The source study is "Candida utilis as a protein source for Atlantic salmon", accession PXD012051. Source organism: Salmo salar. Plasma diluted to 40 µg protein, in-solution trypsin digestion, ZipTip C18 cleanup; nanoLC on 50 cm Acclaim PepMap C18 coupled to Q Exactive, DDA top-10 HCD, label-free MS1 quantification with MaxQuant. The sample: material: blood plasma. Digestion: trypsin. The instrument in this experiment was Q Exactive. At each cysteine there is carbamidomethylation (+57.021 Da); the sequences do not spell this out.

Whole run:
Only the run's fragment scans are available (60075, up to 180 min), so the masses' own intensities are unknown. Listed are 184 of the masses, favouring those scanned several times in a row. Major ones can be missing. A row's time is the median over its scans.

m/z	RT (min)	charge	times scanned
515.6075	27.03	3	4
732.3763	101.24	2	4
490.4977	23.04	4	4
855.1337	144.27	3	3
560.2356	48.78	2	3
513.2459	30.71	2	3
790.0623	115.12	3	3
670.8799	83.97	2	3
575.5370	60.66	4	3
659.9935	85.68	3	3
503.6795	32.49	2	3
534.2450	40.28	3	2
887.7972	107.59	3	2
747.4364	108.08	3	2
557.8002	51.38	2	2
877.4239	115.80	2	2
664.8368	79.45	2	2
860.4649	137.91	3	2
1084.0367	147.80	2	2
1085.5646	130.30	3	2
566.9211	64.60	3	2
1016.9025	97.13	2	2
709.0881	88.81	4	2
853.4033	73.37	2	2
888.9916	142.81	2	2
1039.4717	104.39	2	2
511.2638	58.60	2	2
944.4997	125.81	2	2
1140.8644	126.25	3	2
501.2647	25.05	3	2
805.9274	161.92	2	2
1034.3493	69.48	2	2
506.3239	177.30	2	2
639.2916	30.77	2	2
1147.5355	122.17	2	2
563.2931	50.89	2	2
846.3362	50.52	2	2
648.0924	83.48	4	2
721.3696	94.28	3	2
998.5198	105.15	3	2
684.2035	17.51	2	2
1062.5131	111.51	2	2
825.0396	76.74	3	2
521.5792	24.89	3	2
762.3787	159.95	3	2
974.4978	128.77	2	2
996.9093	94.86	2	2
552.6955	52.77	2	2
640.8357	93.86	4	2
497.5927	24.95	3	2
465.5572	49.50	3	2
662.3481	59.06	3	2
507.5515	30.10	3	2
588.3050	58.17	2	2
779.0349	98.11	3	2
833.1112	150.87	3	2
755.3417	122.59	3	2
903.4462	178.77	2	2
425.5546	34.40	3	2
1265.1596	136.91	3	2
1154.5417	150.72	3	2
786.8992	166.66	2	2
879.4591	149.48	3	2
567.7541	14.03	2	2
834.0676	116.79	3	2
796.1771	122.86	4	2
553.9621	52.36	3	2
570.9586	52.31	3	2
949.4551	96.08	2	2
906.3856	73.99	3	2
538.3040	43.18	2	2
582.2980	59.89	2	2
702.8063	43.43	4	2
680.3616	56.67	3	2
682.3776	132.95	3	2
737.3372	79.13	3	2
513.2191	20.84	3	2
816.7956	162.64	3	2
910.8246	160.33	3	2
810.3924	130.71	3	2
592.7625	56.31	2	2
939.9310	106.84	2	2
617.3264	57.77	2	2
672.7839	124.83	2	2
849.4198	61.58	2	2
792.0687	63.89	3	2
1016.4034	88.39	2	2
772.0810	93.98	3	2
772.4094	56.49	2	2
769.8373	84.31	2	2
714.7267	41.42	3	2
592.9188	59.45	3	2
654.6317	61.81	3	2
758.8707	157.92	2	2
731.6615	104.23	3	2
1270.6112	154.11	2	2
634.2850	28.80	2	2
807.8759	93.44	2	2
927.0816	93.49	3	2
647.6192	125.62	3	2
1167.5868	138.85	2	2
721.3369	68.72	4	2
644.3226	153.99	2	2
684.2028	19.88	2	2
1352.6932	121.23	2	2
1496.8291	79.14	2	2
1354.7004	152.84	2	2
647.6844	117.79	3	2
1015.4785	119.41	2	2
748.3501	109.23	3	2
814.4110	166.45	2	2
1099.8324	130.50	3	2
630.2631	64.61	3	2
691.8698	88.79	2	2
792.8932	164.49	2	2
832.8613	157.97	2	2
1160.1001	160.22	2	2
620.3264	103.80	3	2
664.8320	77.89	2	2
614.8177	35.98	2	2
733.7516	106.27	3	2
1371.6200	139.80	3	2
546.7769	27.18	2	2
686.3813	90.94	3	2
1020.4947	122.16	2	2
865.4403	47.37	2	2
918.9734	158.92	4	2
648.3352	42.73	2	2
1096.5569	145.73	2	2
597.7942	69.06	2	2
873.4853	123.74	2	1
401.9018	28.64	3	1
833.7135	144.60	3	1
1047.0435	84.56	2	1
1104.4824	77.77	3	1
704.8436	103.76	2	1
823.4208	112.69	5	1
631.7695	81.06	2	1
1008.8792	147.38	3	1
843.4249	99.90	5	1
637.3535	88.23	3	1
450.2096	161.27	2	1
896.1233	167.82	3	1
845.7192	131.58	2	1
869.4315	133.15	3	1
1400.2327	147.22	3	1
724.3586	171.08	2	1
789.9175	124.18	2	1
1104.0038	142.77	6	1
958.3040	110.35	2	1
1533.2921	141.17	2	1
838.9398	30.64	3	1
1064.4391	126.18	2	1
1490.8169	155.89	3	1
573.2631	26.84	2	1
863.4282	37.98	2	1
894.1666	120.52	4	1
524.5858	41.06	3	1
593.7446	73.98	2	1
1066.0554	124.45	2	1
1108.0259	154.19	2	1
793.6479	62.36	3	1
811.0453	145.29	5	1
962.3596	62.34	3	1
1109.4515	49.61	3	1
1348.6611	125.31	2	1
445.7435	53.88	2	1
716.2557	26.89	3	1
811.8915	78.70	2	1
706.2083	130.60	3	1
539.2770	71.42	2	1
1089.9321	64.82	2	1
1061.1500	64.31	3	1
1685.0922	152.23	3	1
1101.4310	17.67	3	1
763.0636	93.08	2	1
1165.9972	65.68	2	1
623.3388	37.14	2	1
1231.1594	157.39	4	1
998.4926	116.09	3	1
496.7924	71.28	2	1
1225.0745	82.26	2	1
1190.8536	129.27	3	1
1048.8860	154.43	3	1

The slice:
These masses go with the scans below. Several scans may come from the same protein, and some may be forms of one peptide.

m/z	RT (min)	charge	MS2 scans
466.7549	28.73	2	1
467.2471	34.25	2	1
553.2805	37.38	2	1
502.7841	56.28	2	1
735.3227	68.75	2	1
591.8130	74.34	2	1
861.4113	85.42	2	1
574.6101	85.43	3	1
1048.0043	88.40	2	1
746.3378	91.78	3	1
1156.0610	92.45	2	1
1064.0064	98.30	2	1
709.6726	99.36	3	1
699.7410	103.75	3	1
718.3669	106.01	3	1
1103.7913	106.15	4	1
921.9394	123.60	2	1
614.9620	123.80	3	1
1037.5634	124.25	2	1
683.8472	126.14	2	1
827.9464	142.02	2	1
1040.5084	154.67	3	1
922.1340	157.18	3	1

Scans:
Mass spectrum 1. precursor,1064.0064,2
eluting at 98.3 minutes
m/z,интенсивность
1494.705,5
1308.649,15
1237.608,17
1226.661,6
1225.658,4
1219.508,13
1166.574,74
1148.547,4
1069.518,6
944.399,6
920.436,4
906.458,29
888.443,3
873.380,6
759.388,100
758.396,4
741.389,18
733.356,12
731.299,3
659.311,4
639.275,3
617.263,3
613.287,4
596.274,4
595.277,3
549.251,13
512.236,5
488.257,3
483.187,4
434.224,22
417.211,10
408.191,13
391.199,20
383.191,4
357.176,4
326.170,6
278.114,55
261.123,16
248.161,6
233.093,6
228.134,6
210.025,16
Assigned peaks:
* 248.161 = y2 +TK
* 434.224 = y4 +GE
* 549.251 = y5 +N[Deamidated]
* 759.388 = y7 +PL
* 906.458 = y8 +F
* 1069.518 = y9 +Y
* 1166.574 = y10 +P
* 1237.608 = y11 +A
* 1308.649 = y12 +A
* 278.114 = b2 +YN
* 391.199 = b3 +L
* 888.443 = y8-H2O
* 617.263 = b6-NH3
* 731.299 = b7-NH3
* 873.380 = b9-NH3
* 228.134 = internal NL
* 261.123 = internal PY
* 326.170 = internal PLN[Deamidated]
* 357.176 = internal LAGD
* 383.191 = internal PLN[Deamidated]G
* 408.191 = internal PYF
* 512.236 = internal PLN[Deamidated]GE
* 613.287 = internal PLN[Deamidated]GET
* 733.356 = internal PYFPLN[Deamidated]
Match: YNLAGDNAAAPYFPLN[Deamidated]GETK, 0.99

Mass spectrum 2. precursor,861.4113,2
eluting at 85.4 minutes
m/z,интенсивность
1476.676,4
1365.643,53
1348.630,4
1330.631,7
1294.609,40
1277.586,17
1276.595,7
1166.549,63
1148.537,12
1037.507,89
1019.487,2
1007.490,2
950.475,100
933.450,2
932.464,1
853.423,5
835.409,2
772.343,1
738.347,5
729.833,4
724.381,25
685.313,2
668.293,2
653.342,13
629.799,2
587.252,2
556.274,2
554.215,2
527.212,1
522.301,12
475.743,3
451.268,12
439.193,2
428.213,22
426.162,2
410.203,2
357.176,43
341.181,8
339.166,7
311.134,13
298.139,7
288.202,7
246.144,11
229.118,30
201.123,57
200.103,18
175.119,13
Assigned peaks:
* 175.119 = y1 +R
* 288.202 = y2 +L
* 451.268 = y3 +Y
* 522.301 = y4 +A
* 653.342 = y5 +M
* 724.381 = y6 +A
* 853.423 = y7 +E
* 950.475 = y8 +P
* 475.743 = y8²⁺
* 1037.507 = y9 +S
* 1166.549 = y10 +E
* 1294.609 = y11 +Q
* 1365.643 = y12 +A
* 229.118 = b2 +DL
* 357.176 = b3 +Q
* 428.213 = b4 +A
* 556.274 = b5 +Q
* 685.313 = b6 +E
* 772.343 = b7 +S
* 835.409 = y7-H2O
* 932.464 = y8-H2O
* 933.450 = y8-NH3
* 1019.487 = y9-H2O
* 1148.537 = y10-H2O
* 1276.595 = y11-H2O
* 1277.586 = y11-NH3
* 1476.676 = y13-NH3
* 738.347 = y13-H2O²⁺
* 339.166 = b3-H2O
* 410.203 = b4-H2O
* 668.293 = b6-NH3
* 201.123 = a2
* 200.103 = internal QA
* 298.139 = internal PEA
Match: DLQAQESPEAMAYLR, 0.99

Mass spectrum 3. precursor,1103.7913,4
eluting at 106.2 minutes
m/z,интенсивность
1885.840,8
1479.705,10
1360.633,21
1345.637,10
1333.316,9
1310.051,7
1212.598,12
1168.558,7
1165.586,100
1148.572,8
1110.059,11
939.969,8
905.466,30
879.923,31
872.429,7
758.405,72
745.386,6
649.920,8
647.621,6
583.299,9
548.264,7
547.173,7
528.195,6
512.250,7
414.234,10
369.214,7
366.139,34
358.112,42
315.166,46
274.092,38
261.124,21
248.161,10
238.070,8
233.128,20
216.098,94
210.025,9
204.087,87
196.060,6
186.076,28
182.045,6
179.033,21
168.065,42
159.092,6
Assigned peaks:
* 248.161 = y2 +TK
* 548.264 = y5 +NGE
* 758.405 = y7 +PL
* 905.466 = y8 +F
* 1165.586 = y10 +PY
* 583.299 = y10²⁺
* 216.098 = b2 +TN
* 315.166 = b3 +V
* 414.234 = b4 +V
* 1148.572 = y10-NH3
* 233.128 = internal PY-CO
* 261.124 = internal PY
Match: TNVVNCSPLFSGVKYCTTVRYNLAGDNAAAPYFPLNGETK isolated at M+3, 0.50

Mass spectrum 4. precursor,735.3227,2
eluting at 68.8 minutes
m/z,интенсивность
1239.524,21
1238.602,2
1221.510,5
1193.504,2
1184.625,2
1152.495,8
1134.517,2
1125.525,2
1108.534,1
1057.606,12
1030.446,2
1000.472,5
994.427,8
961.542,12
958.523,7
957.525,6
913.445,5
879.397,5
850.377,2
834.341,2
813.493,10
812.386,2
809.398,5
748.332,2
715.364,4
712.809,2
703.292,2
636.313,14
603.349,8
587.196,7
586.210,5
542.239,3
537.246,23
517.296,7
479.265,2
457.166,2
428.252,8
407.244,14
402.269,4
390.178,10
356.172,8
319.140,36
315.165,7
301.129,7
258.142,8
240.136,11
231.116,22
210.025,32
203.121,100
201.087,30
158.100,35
Assigned peaks:
* 319.140 = y2 +HY
* 390.178 = y3 +A
* 537.246 = y4 +F
* 636.313 = y5 +V
* 879.397 = y7 +NE
* 994.427 = y8 +D
* 1152.495 = y10 +GT
* 1239.524 = y11 +S
* 231.116 = b2 +MV
* 301.129 = y2-H2O
* 1221.510 = y11-H2O
* 203.121 = a2
* 356.172 = internal FAH
Match: MVSGTDNEVFAHY, 0.99

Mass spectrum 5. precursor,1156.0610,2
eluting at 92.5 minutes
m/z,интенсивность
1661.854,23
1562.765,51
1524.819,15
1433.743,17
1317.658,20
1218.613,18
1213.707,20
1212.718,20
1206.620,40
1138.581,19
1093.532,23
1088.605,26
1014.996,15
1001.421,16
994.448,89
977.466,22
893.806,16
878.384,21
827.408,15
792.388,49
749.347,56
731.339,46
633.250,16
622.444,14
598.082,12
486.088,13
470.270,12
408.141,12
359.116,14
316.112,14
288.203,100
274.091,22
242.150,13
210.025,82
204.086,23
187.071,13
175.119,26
Assigned peaks:
* 792.388 = y7
* 994.448 = y9 +SD
* 1093.532 = y10 +V
* 1206.620 = y11 +L
* 1433.743 = y13 +VQ
* 1562.765 = y14 +E
* 1661.854 = y15 +V
* 408.141 = b3 +YDE
* 749.347 = b6 +NKV
* 878.384 = b7 +E
* 977.466 = b8 +V
* 1218.613 = b10 +QL
* 1317.658 = b11 +V
* 633.250 = b5-NH3
* 731.339 = b6-H2O
* 242.150 = internal QL
Match: YDENKVEVQLVSDMGSEIQK, 0.90

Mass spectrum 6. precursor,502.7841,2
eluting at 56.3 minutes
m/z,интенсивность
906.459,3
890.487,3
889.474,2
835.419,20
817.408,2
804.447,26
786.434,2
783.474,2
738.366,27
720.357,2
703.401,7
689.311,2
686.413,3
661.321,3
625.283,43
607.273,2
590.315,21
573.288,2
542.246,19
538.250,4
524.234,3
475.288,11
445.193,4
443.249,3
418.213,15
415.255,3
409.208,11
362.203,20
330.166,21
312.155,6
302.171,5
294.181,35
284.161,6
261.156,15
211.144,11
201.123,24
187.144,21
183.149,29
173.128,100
Assigned peaks:
* 261.156 = y2 +NK
* 362.203 = y3 +T
* 475.288 = y4 +I
* 590.315 = y5 +D
* 703.401 = y6 +I
* 804.447 = y7 +T
* 201.123 = b2 +SI
* 302.171 = b3 +T
* 415.255 = b4 +I
* 573.288 = y5-NH3
* 786.434 = y7-H2O
* 284.161 = b3-H2O
* 173.128 = a2
* 312.155 = internal TID-H2O
* 330.166 = internal TID
* 443.249 = internal ITID
Match: SITIDITNK, 0.99

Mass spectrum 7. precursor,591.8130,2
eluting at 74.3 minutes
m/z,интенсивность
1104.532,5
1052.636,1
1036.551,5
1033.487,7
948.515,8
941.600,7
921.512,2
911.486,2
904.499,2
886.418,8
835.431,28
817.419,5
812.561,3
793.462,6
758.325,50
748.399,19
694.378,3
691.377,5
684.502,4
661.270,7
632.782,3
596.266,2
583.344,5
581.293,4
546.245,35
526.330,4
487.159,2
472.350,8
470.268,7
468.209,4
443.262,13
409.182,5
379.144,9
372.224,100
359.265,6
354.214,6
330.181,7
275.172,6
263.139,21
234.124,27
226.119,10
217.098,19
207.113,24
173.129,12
Assigned peaks:
* 275.172 = y3 +GAK
* 372.224 = y4 +P
* 443.262 = y5 +A
* 691.377 = y7 +TF
* 748.399 = y8 +G
* 835.431 = y9 +S
* 948.515 = y10 +L
* 354.214 = y4-H2O
* 817.419 = y9-H2O
* 217.098 = b2-H2O
* 330.181 = b3-H2O
* 207.113 = a2
* 226.119 = internal APG
Match: FSLSGTFAPGAK, 0.99

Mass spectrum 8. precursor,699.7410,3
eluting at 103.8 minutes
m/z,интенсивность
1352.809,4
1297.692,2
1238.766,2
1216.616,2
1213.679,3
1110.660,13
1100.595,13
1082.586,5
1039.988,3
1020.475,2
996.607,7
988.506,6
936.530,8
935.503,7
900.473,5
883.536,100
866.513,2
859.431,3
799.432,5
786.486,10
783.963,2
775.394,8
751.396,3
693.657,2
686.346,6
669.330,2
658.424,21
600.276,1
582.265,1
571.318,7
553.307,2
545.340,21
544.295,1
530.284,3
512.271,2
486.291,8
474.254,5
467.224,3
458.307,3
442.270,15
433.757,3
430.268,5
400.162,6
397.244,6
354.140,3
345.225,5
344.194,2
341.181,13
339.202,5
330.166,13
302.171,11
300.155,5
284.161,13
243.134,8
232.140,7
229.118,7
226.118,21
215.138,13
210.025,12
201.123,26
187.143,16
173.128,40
Assigned peaks:
* 232.140 = y2 +GR
* 345.225 = y3 +I
* 458.307 = y4 +L
* 545.340 = y5 +S
* 658.424 = y6 +L
* 786.486 = y7 +Q
* 883.536 = y8 +P
* 442.270 = y8²⁺
* 996.607 = y9 +I
* 1110.660 = y10 +N
* 1238.766 = y11 +K
* 1352.809 = y12 +N
* 783.963 = y14²⁺ +IT
* 201.123 = b2 +SI
* 302.171 = b3 +T
* 530.284 = b5 +ID
* 1100.595 = b10
* 1213.679 = b11 +I
* 866.513 = y8-NH3
* 433.757 = y8-NH3²⁺
* 284.161 = b3-H2O
* 397.244 = b4-H2O
* 512.271 = b5-H2O
* 1082.586 = b10-H2O
* 173.128 = a2
* 187.143 = internal IT-CO
* 215.138 = internal IT
* 226.118 = internal PQ
* 229.118 = internal ID
* 330.166 = internal TID
* 339.202 = internal IPQ
* 344.194 = internal TNK
Match: SITIDITNKNIPQLSLIGR isolated at M+1, 0.99

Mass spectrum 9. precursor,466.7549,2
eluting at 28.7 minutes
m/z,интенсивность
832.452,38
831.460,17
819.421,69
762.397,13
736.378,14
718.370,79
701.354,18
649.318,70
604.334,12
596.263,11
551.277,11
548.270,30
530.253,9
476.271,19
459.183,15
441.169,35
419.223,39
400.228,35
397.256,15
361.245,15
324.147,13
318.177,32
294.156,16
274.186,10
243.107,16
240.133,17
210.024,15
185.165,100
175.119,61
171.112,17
Assigned peaks:
* 318.177 = y3 +NGK
* 419.223 = y4 +T
* 548.270 = y5 +E
* 649.318 = y6 +T
* 762.397 = y7 +L
* 819.421 = y8 +G
* 171.112 = b2 +IG
* 530.253 = y5-H2O
Match: IGLTETNGK, 0.99

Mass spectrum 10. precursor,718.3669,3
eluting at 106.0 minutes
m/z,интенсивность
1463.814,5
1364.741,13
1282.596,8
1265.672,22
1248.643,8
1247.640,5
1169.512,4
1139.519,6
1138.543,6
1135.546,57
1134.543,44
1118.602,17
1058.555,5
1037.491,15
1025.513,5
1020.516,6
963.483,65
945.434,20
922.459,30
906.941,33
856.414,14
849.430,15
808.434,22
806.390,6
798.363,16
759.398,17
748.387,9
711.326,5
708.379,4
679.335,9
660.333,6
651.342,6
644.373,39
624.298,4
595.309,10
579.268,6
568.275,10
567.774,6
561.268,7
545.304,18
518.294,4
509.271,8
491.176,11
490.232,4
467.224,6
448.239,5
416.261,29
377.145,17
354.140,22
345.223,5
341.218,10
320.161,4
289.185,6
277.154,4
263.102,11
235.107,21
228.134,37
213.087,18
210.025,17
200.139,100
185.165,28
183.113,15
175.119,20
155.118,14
Assigned peaks: -
Match: none found

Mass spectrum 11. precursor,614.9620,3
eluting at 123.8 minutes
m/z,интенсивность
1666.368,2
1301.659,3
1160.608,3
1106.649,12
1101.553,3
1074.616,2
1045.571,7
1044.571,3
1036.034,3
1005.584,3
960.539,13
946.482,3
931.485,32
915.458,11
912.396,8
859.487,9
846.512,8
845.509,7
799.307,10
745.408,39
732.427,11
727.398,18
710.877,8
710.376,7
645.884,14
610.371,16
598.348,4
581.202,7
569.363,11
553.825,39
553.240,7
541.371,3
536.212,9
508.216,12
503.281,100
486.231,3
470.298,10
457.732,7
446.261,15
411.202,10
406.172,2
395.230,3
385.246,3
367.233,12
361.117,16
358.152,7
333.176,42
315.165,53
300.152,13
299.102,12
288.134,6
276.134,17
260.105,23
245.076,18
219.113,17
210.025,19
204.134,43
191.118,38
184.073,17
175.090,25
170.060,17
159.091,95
Assigned peaks:
* 204.134 = y2 +GK
* 333.176 = y3 +E
* 446.261 = y4 +I
* 503.281 = y5 +G
* 745.408 = y7 +EI
* 931.485 = y8 +W
* 1044.571 = y9 +I
* 219.113 = b2 +AF
* 276.134 = b3 +G
* 553.240 = b5 +YN
* 799.307 = b7 +MD
* 912.396 = b8 +I
* 315.165 = y3-H2O
* 727.398 = y7-H2O
* 457.732 = y8-NH3²⁺
* 536.212 = b5-NH3
* 191.118 = a2
* 300.152 = internal EIG
* 361.117 = internal NMD
* 486.231 = internal WEIG
* 159.091 = imm(W)
Match: AFGYNMDIWEIGIEGK, 0.99

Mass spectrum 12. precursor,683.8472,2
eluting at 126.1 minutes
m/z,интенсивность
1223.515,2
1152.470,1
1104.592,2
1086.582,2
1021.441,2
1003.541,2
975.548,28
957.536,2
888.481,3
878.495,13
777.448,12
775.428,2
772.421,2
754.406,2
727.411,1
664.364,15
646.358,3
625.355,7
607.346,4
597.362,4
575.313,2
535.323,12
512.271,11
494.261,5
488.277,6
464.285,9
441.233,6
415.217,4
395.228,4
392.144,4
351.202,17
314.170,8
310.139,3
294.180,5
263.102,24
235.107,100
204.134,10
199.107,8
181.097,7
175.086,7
Assigned peaks:
* 204.134 = y2 +GK
* 351.202 = y3 +F
* 464.285 = y4 +L
* 535.323 = y5 +A
* 664.364 = y6 +E
* 777.448 = y7 +I
* 878.495 = y8 +T
* 975.548 = y9 +P
* 488.277 = y9²⁺
* 1104.592 = y10 +E
* 263.102 = b2 +DF
* 392.144 = b3 +E
* 646.358 = y6-H2O
* 957.536 = y9-H2O
* 1086.582 = y10-H2O
* 235.107 = a2
* 181.097 = internal PT-H2O
* 199.107 = internal PT
* 314.170 = internal IEA
* 415.217 = internal TIEA
* 441.233 = internal EPTI
* 512.271 = internal PTIEA
* 625.355 = internal PTIEAL
Match: DFEPTIEALFGK, 0.99

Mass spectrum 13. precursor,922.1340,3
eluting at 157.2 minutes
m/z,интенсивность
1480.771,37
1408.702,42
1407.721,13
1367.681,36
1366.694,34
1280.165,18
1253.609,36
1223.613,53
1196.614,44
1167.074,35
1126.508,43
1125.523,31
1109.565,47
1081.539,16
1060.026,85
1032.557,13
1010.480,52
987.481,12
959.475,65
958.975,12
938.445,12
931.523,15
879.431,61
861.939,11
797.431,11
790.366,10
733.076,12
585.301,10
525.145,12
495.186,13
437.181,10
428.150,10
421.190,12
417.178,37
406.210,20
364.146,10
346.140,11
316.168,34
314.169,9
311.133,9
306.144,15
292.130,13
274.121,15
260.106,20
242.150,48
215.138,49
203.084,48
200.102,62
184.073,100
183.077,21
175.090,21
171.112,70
Assigned peaks:
* 406.210 = y3 +MQK
* 879.431 = y7
* 1010.480 = y8 +M
* 1125.523 = y9 +D
* 1253.609 = y10 +K
* 1366.694 = y11 +L
* 1196.614 = y20²⁺
* 171.112 = b2 +GI
* 242.150 = b3 +A
* 274.121 = internal AAM
* 306.144 = internal YAA
* 314.169 = internal AEI
Match: GIAQYAAMYAEILLKDMPTQFMQK isolated at M+3, 0.90

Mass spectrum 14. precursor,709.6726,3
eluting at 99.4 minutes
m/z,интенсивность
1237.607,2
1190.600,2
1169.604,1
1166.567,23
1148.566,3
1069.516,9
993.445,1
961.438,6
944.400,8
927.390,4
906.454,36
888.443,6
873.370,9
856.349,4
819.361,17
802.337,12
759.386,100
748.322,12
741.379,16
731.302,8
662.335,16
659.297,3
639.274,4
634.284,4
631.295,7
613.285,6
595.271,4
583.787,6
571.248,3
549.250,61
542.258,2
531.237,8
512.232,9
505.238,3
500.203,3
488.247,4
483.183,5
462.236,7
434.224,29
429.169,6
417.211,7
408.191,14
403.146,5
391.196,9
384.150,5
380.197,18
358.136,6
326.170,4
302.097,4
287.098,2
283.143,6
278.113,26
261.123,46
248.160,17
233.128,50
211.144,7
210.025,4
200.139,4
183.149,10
Same neutral mass as scan 1, in a different charge state. Shared peaks include scan 1's y2, y4, y5, y7, y8, y9, y10 and y11.
Assigned peaks:
* 248.160 = y2 +TK
* 434.224 = y4 +GE
* 549.250 = y5 +N[Deamidated]
* 662.335 = y6 +L
* 759.386 = y7 +P
* 380.197 = y7²⁺
* 906.454 = y8 +F
* 1069.516 = y9 +Y
* 1166.567 = y10 +P
* 583.787 = y10²⁺
* 1237.607 = y11 +A
* 278.113 = b2 +YN
* 391.196 = b3 +L
* 462.236 = b4 +A
* 634.284 = b6 +GD
* 748.322 = b7 +N
* 819.361 = b8 +A
* 961.438 = b10 +AA
* 531.237 = y5-H2O
* 741.379 = y7-H2O
* 888.443 = y8-H2O
* 1148.566 = y10-H2O
* 731.302 = b7-NH3
* 802.337 = b8-NH3
* 873.370 = b9-NH3
* 944.400 = b10-NH3
* 183.149 = internal PL-CO
* 211.144 = internal PL
* 233.128 = internal PY-CO
* 261.123 = internal PY
* 287.098 = internal GDN
* 302.097 = internal N[Deamidated]GE
* 326.170 = internal PLN[Deamidated]
* 358.136 = internal AGDN
* 403.146 = internal N[Deamidated]GET
* 408.191 = internal PYF
* 512.232 = internal PLN[Deamidated]GE
* 613.285 = internal PLN[Deamidated]GET
Match: YNLAGDNAAAPYFPLN[Deamidated]GETK, 0.99

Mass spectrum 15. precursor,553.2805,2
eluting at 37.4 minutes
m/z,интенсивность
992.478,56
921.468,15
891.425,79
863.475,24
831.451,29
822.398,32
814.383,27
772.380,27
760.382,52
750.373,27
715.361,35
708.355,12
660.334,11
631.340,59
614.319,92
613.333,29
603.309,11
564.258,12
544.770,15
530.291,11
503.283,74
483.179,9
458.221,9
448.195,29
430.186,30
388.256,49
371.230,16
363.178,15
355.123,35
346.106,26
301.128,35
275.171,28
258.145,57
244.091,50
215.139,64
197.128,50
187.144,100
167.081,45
Assigned peaks:
* 388.256 = y3 +QIK
* 503.283 = y4 +N[Deamidated]
* 631.340 = y5 +Q
* 760.382 = y6 +E
* 891.425 = y7 +M
* 992.478 = y8 +T
* 215.139 = b2 +IT
* 371.230 = y3-NH3
* 614.319 = y5-NH3
* 197.128 = b2-H2O
* 187.144 = a2
* 544.770 = p-NH3²⁺
* 244.091 = internal QN[Deamidated]
Match: ITMEQN[Deamidated]QIK, 0.95

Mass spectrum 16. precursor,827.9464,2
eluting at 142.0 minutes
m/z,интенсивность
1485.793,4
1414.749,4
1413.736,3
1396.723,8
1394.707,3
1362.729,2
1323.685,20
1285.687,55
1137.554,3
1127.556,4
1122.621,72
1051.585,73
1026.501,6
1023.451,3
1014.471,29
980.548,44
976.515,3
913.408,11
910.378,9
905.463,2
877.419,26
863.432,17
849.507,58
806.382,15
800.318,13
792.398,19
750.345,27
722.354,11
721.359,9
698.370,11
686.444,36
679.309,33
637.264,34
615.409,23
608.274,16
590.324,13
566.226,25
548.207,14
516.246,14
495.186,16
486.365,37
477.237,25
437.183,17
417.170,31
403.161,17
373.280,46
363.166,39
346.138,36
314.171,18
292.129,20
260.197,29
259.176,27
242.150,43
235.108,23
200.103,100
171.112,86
Assigned peaks:
* 260.197 = y2 +LK
* 373.280 = y3 +L
* 486.365 = y4 +I
* 615.409 = y5 +E
* 686.444 = y6 +A
* 849.507 = y7 +Y
* 980.548 = y8 +M
* 1051.585 = y9 +A
* 1122.621 = y10 +A
* 1285.687 = y11 +Y
* 1413.736 = y12 +Q
* 171.112 = b2 +GI
* 242.150 = b3 +A
* 806.382 = b8
* 1396.723 = y12-NH3
* 698.370 = y12-H2O²⁺
* 516.246 = b5-NH3
* 1023.451 = b10-NH3
* 200.103 = internal AQ
* 235.108 = internal YA
* 292.129 = internal QY
* 314.171 = internal AEI
* 363.166 = internal AQY
* 437.183 = internal YAAM
* 477.237 = internal YAEI
* 495.186 = internal MYAE
* 1414.749 = y12 iso1
Match: GIAQYAAMYAEILLK, 0.99
Another precursor seems to contribute: WLILNTQQPDGIFNEFAPVIHAEMTGNVR (4+), giving y8 877.419, y9 1014.471, y10 1127.556, y12 1323.685

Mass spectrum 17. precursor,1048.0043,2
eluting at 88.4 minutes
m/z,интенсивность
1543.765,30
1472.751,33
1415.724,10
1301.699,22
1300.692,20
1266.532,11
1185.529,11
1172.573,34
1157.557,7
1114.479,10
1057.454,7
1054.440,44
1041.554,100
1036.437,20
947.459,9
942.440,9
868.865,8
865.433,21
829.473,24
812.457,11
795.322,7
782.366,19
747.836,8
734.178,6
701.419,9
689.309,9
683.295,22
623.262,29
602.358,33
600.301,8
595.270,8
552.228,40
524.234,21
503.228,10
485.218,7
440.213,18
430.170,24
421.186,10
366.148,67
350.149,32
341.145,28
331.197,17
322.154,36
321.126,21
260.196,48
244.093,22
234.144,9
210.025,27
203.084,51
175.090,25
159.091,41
Assigned peaks:
* 260.196 = y2 +LK
* 602.358 = y5 +NEV
* 701.419 = y6 +V
* 829.473 = y7 +Q
* 1041.554 = y9 +PD
* 1300.692 = y11 +KM
* 1415.724 = y12 +D
* 1472.751 = y13 +G
* 1543.765 = y14 +A
* 865.433 = y15²⁺ +W
* 203.084 = b2 +AM
* 366.148 = b3 +Y
* 552.228 = b4 +W
* 623.262 = b5 +A
* 795.322 = b7 +GD
* 1054.440 = b9 +KM
* 1266.532 = b11 +PD
* 868.865 = b15²⁺
* 812.457 = y7-NH3
* 1036.437 = b9-H2O
* 175.090 = a2
* 524.234 = a4
* 595.270 = a5
* 244.093 = internal DQ
* 322.154 = internal YW-CO
* 341.145 = internal PDQ
* 350.149 = internal YW
* 421.186 = internal YWA
* 430.170 = internal WAGD
* 440.213 = internal PDQV
* 683.295 = internal PDQVNE
* 159.091 = imm(W)
* 1301.699 = y11 iso1
Match: AMYWAGDKMPDQVNEVLK, 0.99

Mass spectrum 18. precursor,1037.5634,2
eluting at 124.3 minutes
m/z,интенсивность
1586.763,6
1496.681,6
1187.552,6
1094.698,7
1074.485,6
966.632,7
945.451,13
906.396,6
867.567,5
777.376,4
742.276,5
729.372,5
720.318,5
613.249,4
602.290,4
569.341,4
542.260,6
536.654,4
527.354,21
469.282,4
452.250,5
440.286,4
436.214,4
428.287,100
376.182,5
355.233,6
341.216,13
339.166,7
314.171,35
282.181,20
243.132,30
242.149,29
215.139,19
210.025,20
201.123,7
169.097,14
Assigned peaks:
* 428.287 = y4
* 527.354 = y5 +V
* 867.567 = y8 +QLV
* 966.632 = y9 +V
* 1094.698 = y10 +Q
* 243.132 = b2 +LE
* 314.171 = b3 +A
* 1187.552 = b11-H2O
* 215.139 = a2
* 169.097 = internal PA
* 242.149 = internal LQ
* 282.181 = internal PAL
* 341.216 = internal LQV
* 440.286 = internal VQLV
Match: LEAMSDSMLQVQLVVPALK isolated at M+2, 0.90

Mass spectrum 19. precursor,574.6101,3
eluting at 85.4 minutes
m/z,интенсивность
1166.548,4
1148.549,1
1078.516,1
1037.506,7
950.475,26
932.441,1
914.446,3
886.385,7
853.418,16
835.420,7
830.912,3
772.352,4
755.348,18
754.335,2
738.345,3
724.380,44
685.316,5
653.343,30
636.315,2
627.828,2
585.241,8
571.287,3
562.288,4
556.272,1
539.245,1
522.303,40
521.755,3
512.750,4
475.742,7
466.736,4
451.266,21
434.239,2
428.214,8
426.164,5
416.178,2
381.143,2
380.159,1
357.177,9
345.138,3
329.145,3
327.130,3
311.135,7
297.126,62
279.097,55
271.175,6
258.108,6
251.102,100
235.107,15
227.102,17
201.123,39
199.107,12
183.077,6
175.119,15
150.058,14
The same neutral mass as scan 2, at another charge and at about the same time. The peaks in common include that scan's y4, y5, y6, y7, y8, y8²⁺, y9 and y10.
Assigned peaks:
* 175.119 = y1 +R
* 451.266 = y3 +YL
* 522.303 = y4 +A
* 653.343 = y5 +M
* 724.380 = y6 +A
* 853.418 = y7 +E
* 950.475 = y8 +P
* 475.742 = y8²⁺
* 1037.506 = y9 +S
* 1166.548 = y10 +E
* 357.177 = b3 +DLQ
* 428.214 = b4 +A
* 556.272 = b5 +Q
* 685.316 = b6 +E
* 772.352 = b7 +S
* 271.175 = y2-NH3
* 434.239 = y3-NH3
* 636.315 = y5-NH3
* 835.420 = y7-H2O
* 466.736 = y8-H2O²⁺
* 1148.549 = y10-H2O
* 738.345 = y13-H2O²⁺
* 539.245 = b5-NH3
* 754.335 = b7-H2O
* 201.123 = a2
* 199.107 = internal PE-CO
* 227.102 = internal PE
* 235.107 = internal AY
* 258.108 = internal QE
* 311.135 = internal AQE-H2O
* 327.130 = internal QES-H2O
* 329.145 = internal AQE
* 345.138 = internal QES
* 416.178 = internal AQES
Match: DLQAQESPEAMAYLR, 0.99

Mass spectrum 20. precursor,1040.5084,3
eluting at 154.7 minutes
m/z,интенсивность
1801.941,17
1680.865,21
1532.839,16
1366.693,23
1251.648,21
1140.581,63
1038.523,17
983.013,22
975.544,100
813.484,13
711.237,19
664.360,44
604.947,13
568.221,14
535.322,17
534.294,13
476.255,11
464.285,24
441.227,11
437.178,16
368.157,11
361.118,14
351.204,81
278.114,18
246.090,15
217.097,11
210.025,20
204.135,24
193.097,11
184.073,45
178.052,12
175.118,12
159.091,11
Relative to scan 12, the neutral mass is about 1752.82 Da heavier. Shared peaks include that scan's y2, y3, y4, y5, y6 and y9.
Assigned peaks:
* 204.135 = y2 +GK
* 351.204 = y3 +F
* 464.285 = y4 +L
* 535.322 = y5 +A
* 664.360 = y6 +E
* 975.544 = y9 +PTI
* 1251.648 = y11 +FE
* 1366.693 = y12 +D
* 1680.865 = y15 +EGK
* 368.157 = b3 +FGY
* 1038.523 = y19-NH3²⁺
* 711.237 = b6-NH3
* 246.090 = internal NM
* 278.114 = internal YN
* 361.118 = internal NMD
* 159.091 = imm(W)
Match: FGYNMDIWEIGIEGKDFEPTIEALFGK, 0.90

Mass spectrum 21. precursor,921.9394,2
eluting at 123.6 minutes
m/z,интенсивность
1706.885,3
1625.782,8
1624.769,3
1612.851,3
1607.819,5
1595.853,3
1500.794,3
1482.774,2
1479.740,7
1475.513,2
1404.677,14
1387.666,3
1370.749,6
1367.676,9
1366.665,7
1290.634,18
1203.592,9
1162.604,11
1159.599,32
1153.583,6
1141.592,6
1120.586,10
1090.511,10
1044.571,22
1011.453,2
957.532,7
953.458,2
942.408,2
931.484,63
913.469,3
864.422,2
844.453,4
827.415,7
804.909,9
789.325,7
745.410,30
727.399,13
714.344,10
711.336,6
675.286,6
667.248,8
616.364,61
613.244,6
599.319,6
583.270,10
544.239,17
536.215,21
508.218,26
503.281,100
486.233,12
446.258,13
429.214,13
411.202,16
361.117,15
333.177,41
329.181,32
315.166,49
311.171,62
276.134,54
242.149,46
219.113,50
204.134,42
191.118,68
The same neutral mass as scan 11, in a different charge state and at about the same time. The peaks in common include that scan's b3, y2, y3, y4, y5, y7, y8 and y9.
Assigned peaks:
* 204.134 = y2 +GK
* 333.177 = y3 +E
* 446.258 = y4 +I
* 503.281 = y5 +G
* 616.364 = y6 +I
* 745.410 = y7 +E
* 931.484 = y8 +W
* 1044.571 = y9 +I
* 1159.599 = y10 +D
* 1290.634 = y11 +M
* 1404.677 = y12 +N
* 1624.769 = y14 +GY
* 219.113 = b2 +AF
* 276.134 = b3 +G
* 315.166 = y3-H2O
* 727.399 = y7-H2O
* 913.469 = y8-H2O
* 1141.592 = y10-H2O
* 1387.666 = y12-NH3
* 536.215 = b5-NH3
* 667.248 = b6-NH3
* 191.118 = a2
* 361.117 = internal NMD
* 411.202 = internal IWE-H2O
* 429.214 = internal IWE
* 486.233 = internal WEIG
* 544.239 = internal DIWE
Match: AFGYNMDIWEIGIEGK, 0.99

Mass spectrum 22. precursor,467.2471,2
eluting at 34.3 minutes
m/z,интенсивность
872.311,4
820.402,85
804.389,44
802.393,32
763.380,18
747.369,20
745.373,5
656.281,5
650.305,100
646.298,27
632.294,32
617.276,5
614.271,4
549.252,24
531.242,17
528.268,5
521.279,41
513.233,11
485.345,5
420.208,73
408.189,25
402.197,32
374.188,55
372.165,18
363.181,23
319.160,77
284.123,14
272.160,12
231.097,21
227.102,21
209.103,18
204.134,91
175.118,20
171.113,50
Against scan 9, the neutral mass is about 0.98 Da heavier. The peaks in common include that scan's b2. Moved by the same mass: scan 9's y3 to 319.160, y4 to 420.208, y5 to 549.252, y7 to 763.380, y8 to 820.402.
Assigned peaks:
* 204.134 = y2 +GK
* 319.160 = y3 +N[Deamidated]
* 420.208 = y4 +T
* 549.252 = y5 +E
* 763.380 = y7 +LT
* 820.402 = y8 +G
* 171.113 = b2 +IG
* 402.197 = y4-H2O
* 531.242 = y5-H2O
* 745.373 = y7-H2O
* 802.393 = y8-H2O
* 231.097 = internal TE
* 272.160 = internal GLT
Match: IGLTETN[Deamidated]GK, 0.99

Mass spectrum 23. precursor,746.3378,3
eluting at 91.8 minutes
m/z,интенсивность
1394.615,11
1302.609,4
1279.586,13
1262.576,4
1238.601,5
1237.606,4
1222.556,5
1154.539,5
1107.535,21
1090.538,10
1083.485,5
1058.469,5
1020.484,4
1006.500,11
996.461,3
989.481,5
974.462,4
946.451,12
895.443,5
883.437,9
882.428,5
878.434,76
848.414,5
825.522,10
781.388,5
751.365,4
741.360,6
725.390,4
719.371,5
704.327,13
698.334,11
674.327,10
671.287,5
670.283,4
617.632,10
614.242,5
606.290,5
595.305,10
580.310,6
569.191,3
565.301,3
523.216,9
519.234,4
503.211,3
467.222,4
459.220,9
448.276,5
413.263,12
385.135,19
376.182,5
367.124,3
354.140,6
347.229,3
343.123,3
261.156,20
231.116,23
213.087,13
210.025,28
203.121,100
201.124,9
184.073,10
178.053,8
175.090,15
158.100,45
Assigned peaks:
* 261.156 = y2 +NK
* 376.182 = y3 +D
* 523.216 = y4 +M[Oxidation]
* 670.283 = y5 +F
* 1083.485 = y8 +HYI
* 1154.539 = y9 +A
* 231.116 = b2 +MV
* 459.220 = y4-CH4SO
* 606.290 = y5-CH4SO
* 719.371 = y6-CH4SO
* 882.428 = y7-CH4SO
* 203.121 = a2
* 519.234 = internal FAHY
* 671.287 = y5 iso1
* 883.437 = y7-CH4SO iso1
Match: MVSGTDNEVFAHYIFM[Oxidation]DNK isolated at M+3, 0.90

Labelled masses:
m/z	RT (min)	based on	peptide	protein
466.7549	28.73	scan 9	IGLTETNGK	Apolipoprotein B-100 (A0A1S3M854)
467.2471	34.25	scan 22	IGLTETN[Deamidated]GK	Apolipoprotein B-100 (A0A1S3M854)
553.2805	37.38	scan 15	ITMEQN[Deamidated]QIK	Apolipoprotein B-100 (A0A1S3M854)
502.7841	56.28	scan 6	SITIDITNK	Apolipoprotein B-100 (A0A1S3M854)
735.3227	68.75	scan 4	MVSGTDNEVFAHY	Apolipoprotein B-100 (A0A1S3M854)
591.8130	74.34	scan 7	FSLSGTFAPGAK	Apolipoprotein B-100 (A0A1S3M854)
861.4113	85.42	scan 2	DLQAQESPEAMAYLR	Apolipoprotein B-100 (A0A1S3M854)
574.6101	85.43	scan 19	DLQAQESPEAMAYLR	Apolipoprotein B-100 (A0A1S3M854)
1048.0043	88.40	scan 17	AMYWAGDKMPDQVNEVLK	Apolipoprotein B-100 (A0A1S3M854)
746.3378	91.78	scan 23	MVSGTDNEVFAHYIFM[Oxidation]DNK isolated at M+3	Apolipoprotein B-100 (A0A1S3M854)
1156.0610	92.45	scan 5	YDENKVEVQLVSDMGSEIQK	Apolipoprotein B-100 (A0A1S3M854)
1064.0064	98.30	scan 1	YNLAGDNAAAPYFPLN[Deamidated]GETK	Apolipoprotein B-100 (A0A1S3M854)
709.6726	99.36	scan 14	YNLAGDNAAAPYFPLN[Deamidated]GETK	Apolipoprotein B-100 (A0A1S3M854)
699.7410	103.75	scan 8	SITIDITNKNIPQLSLIGR isolated at M+1	Apolipoprotein B-100 (A0A1S3M854)
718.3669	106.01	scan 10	unassigned	-
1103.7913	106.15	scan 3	TNVVNCSPLFSGVKYCTTVRYNLAGDNAAAPYFPLNGETK isolated at M+3 (only a guess)	Apolipoprotein B-100 (A0A1S3M854), if the peptide is right
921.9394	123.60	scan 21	AFGYNMDIWEIGIEGK	Apolipoprotein B-100 (A0A1S3M854)
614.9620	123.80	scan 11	AFGYNMDIWEIGIEGK	Apolipoprotein B-100 (A0A1S3M854)
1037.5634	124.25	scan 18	LEAMSDSMLQVQLVVPALK isolated at M+2	Apolipoprotein B-100 (A0A1S3M854)
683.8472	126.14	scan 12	DFEPTIEALFGK	Apolipoprotein B-100 (A0A1S3M854)
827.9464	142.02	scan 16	GIAQYAAMYAEILLK	Apolipoprotein B-100 (A0A1S3M854)
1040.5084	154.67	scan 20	FGYNMDIWEIGIEGKDFEPTIEALFGK	Apolipoprotein B-100 (A0A1S3M854)
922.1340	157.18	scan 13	GIAQYAAMYAEILLKDMPTQFMQK isolated at M+3	Apolipoprotein B-100 (A0A1S3M854)

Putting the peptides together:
- Scans 1, 2, 4, 5, 6, 7, 8, 9, 11, 12, 13, 14, 15, 16, 17, 18, 19, 20, 21, 22 and 23: 17 peptides of Apolipoprotein B-100 (LOC106571178, A0A1S3M854). These scans cover residues 675-702, 713-730, 761-775, 791-833, 846-857, 911-919, 977-996, 1076-1103, 1106-1124 and 1162-1181 of its 3313 residues. Scan 3 may belong here too.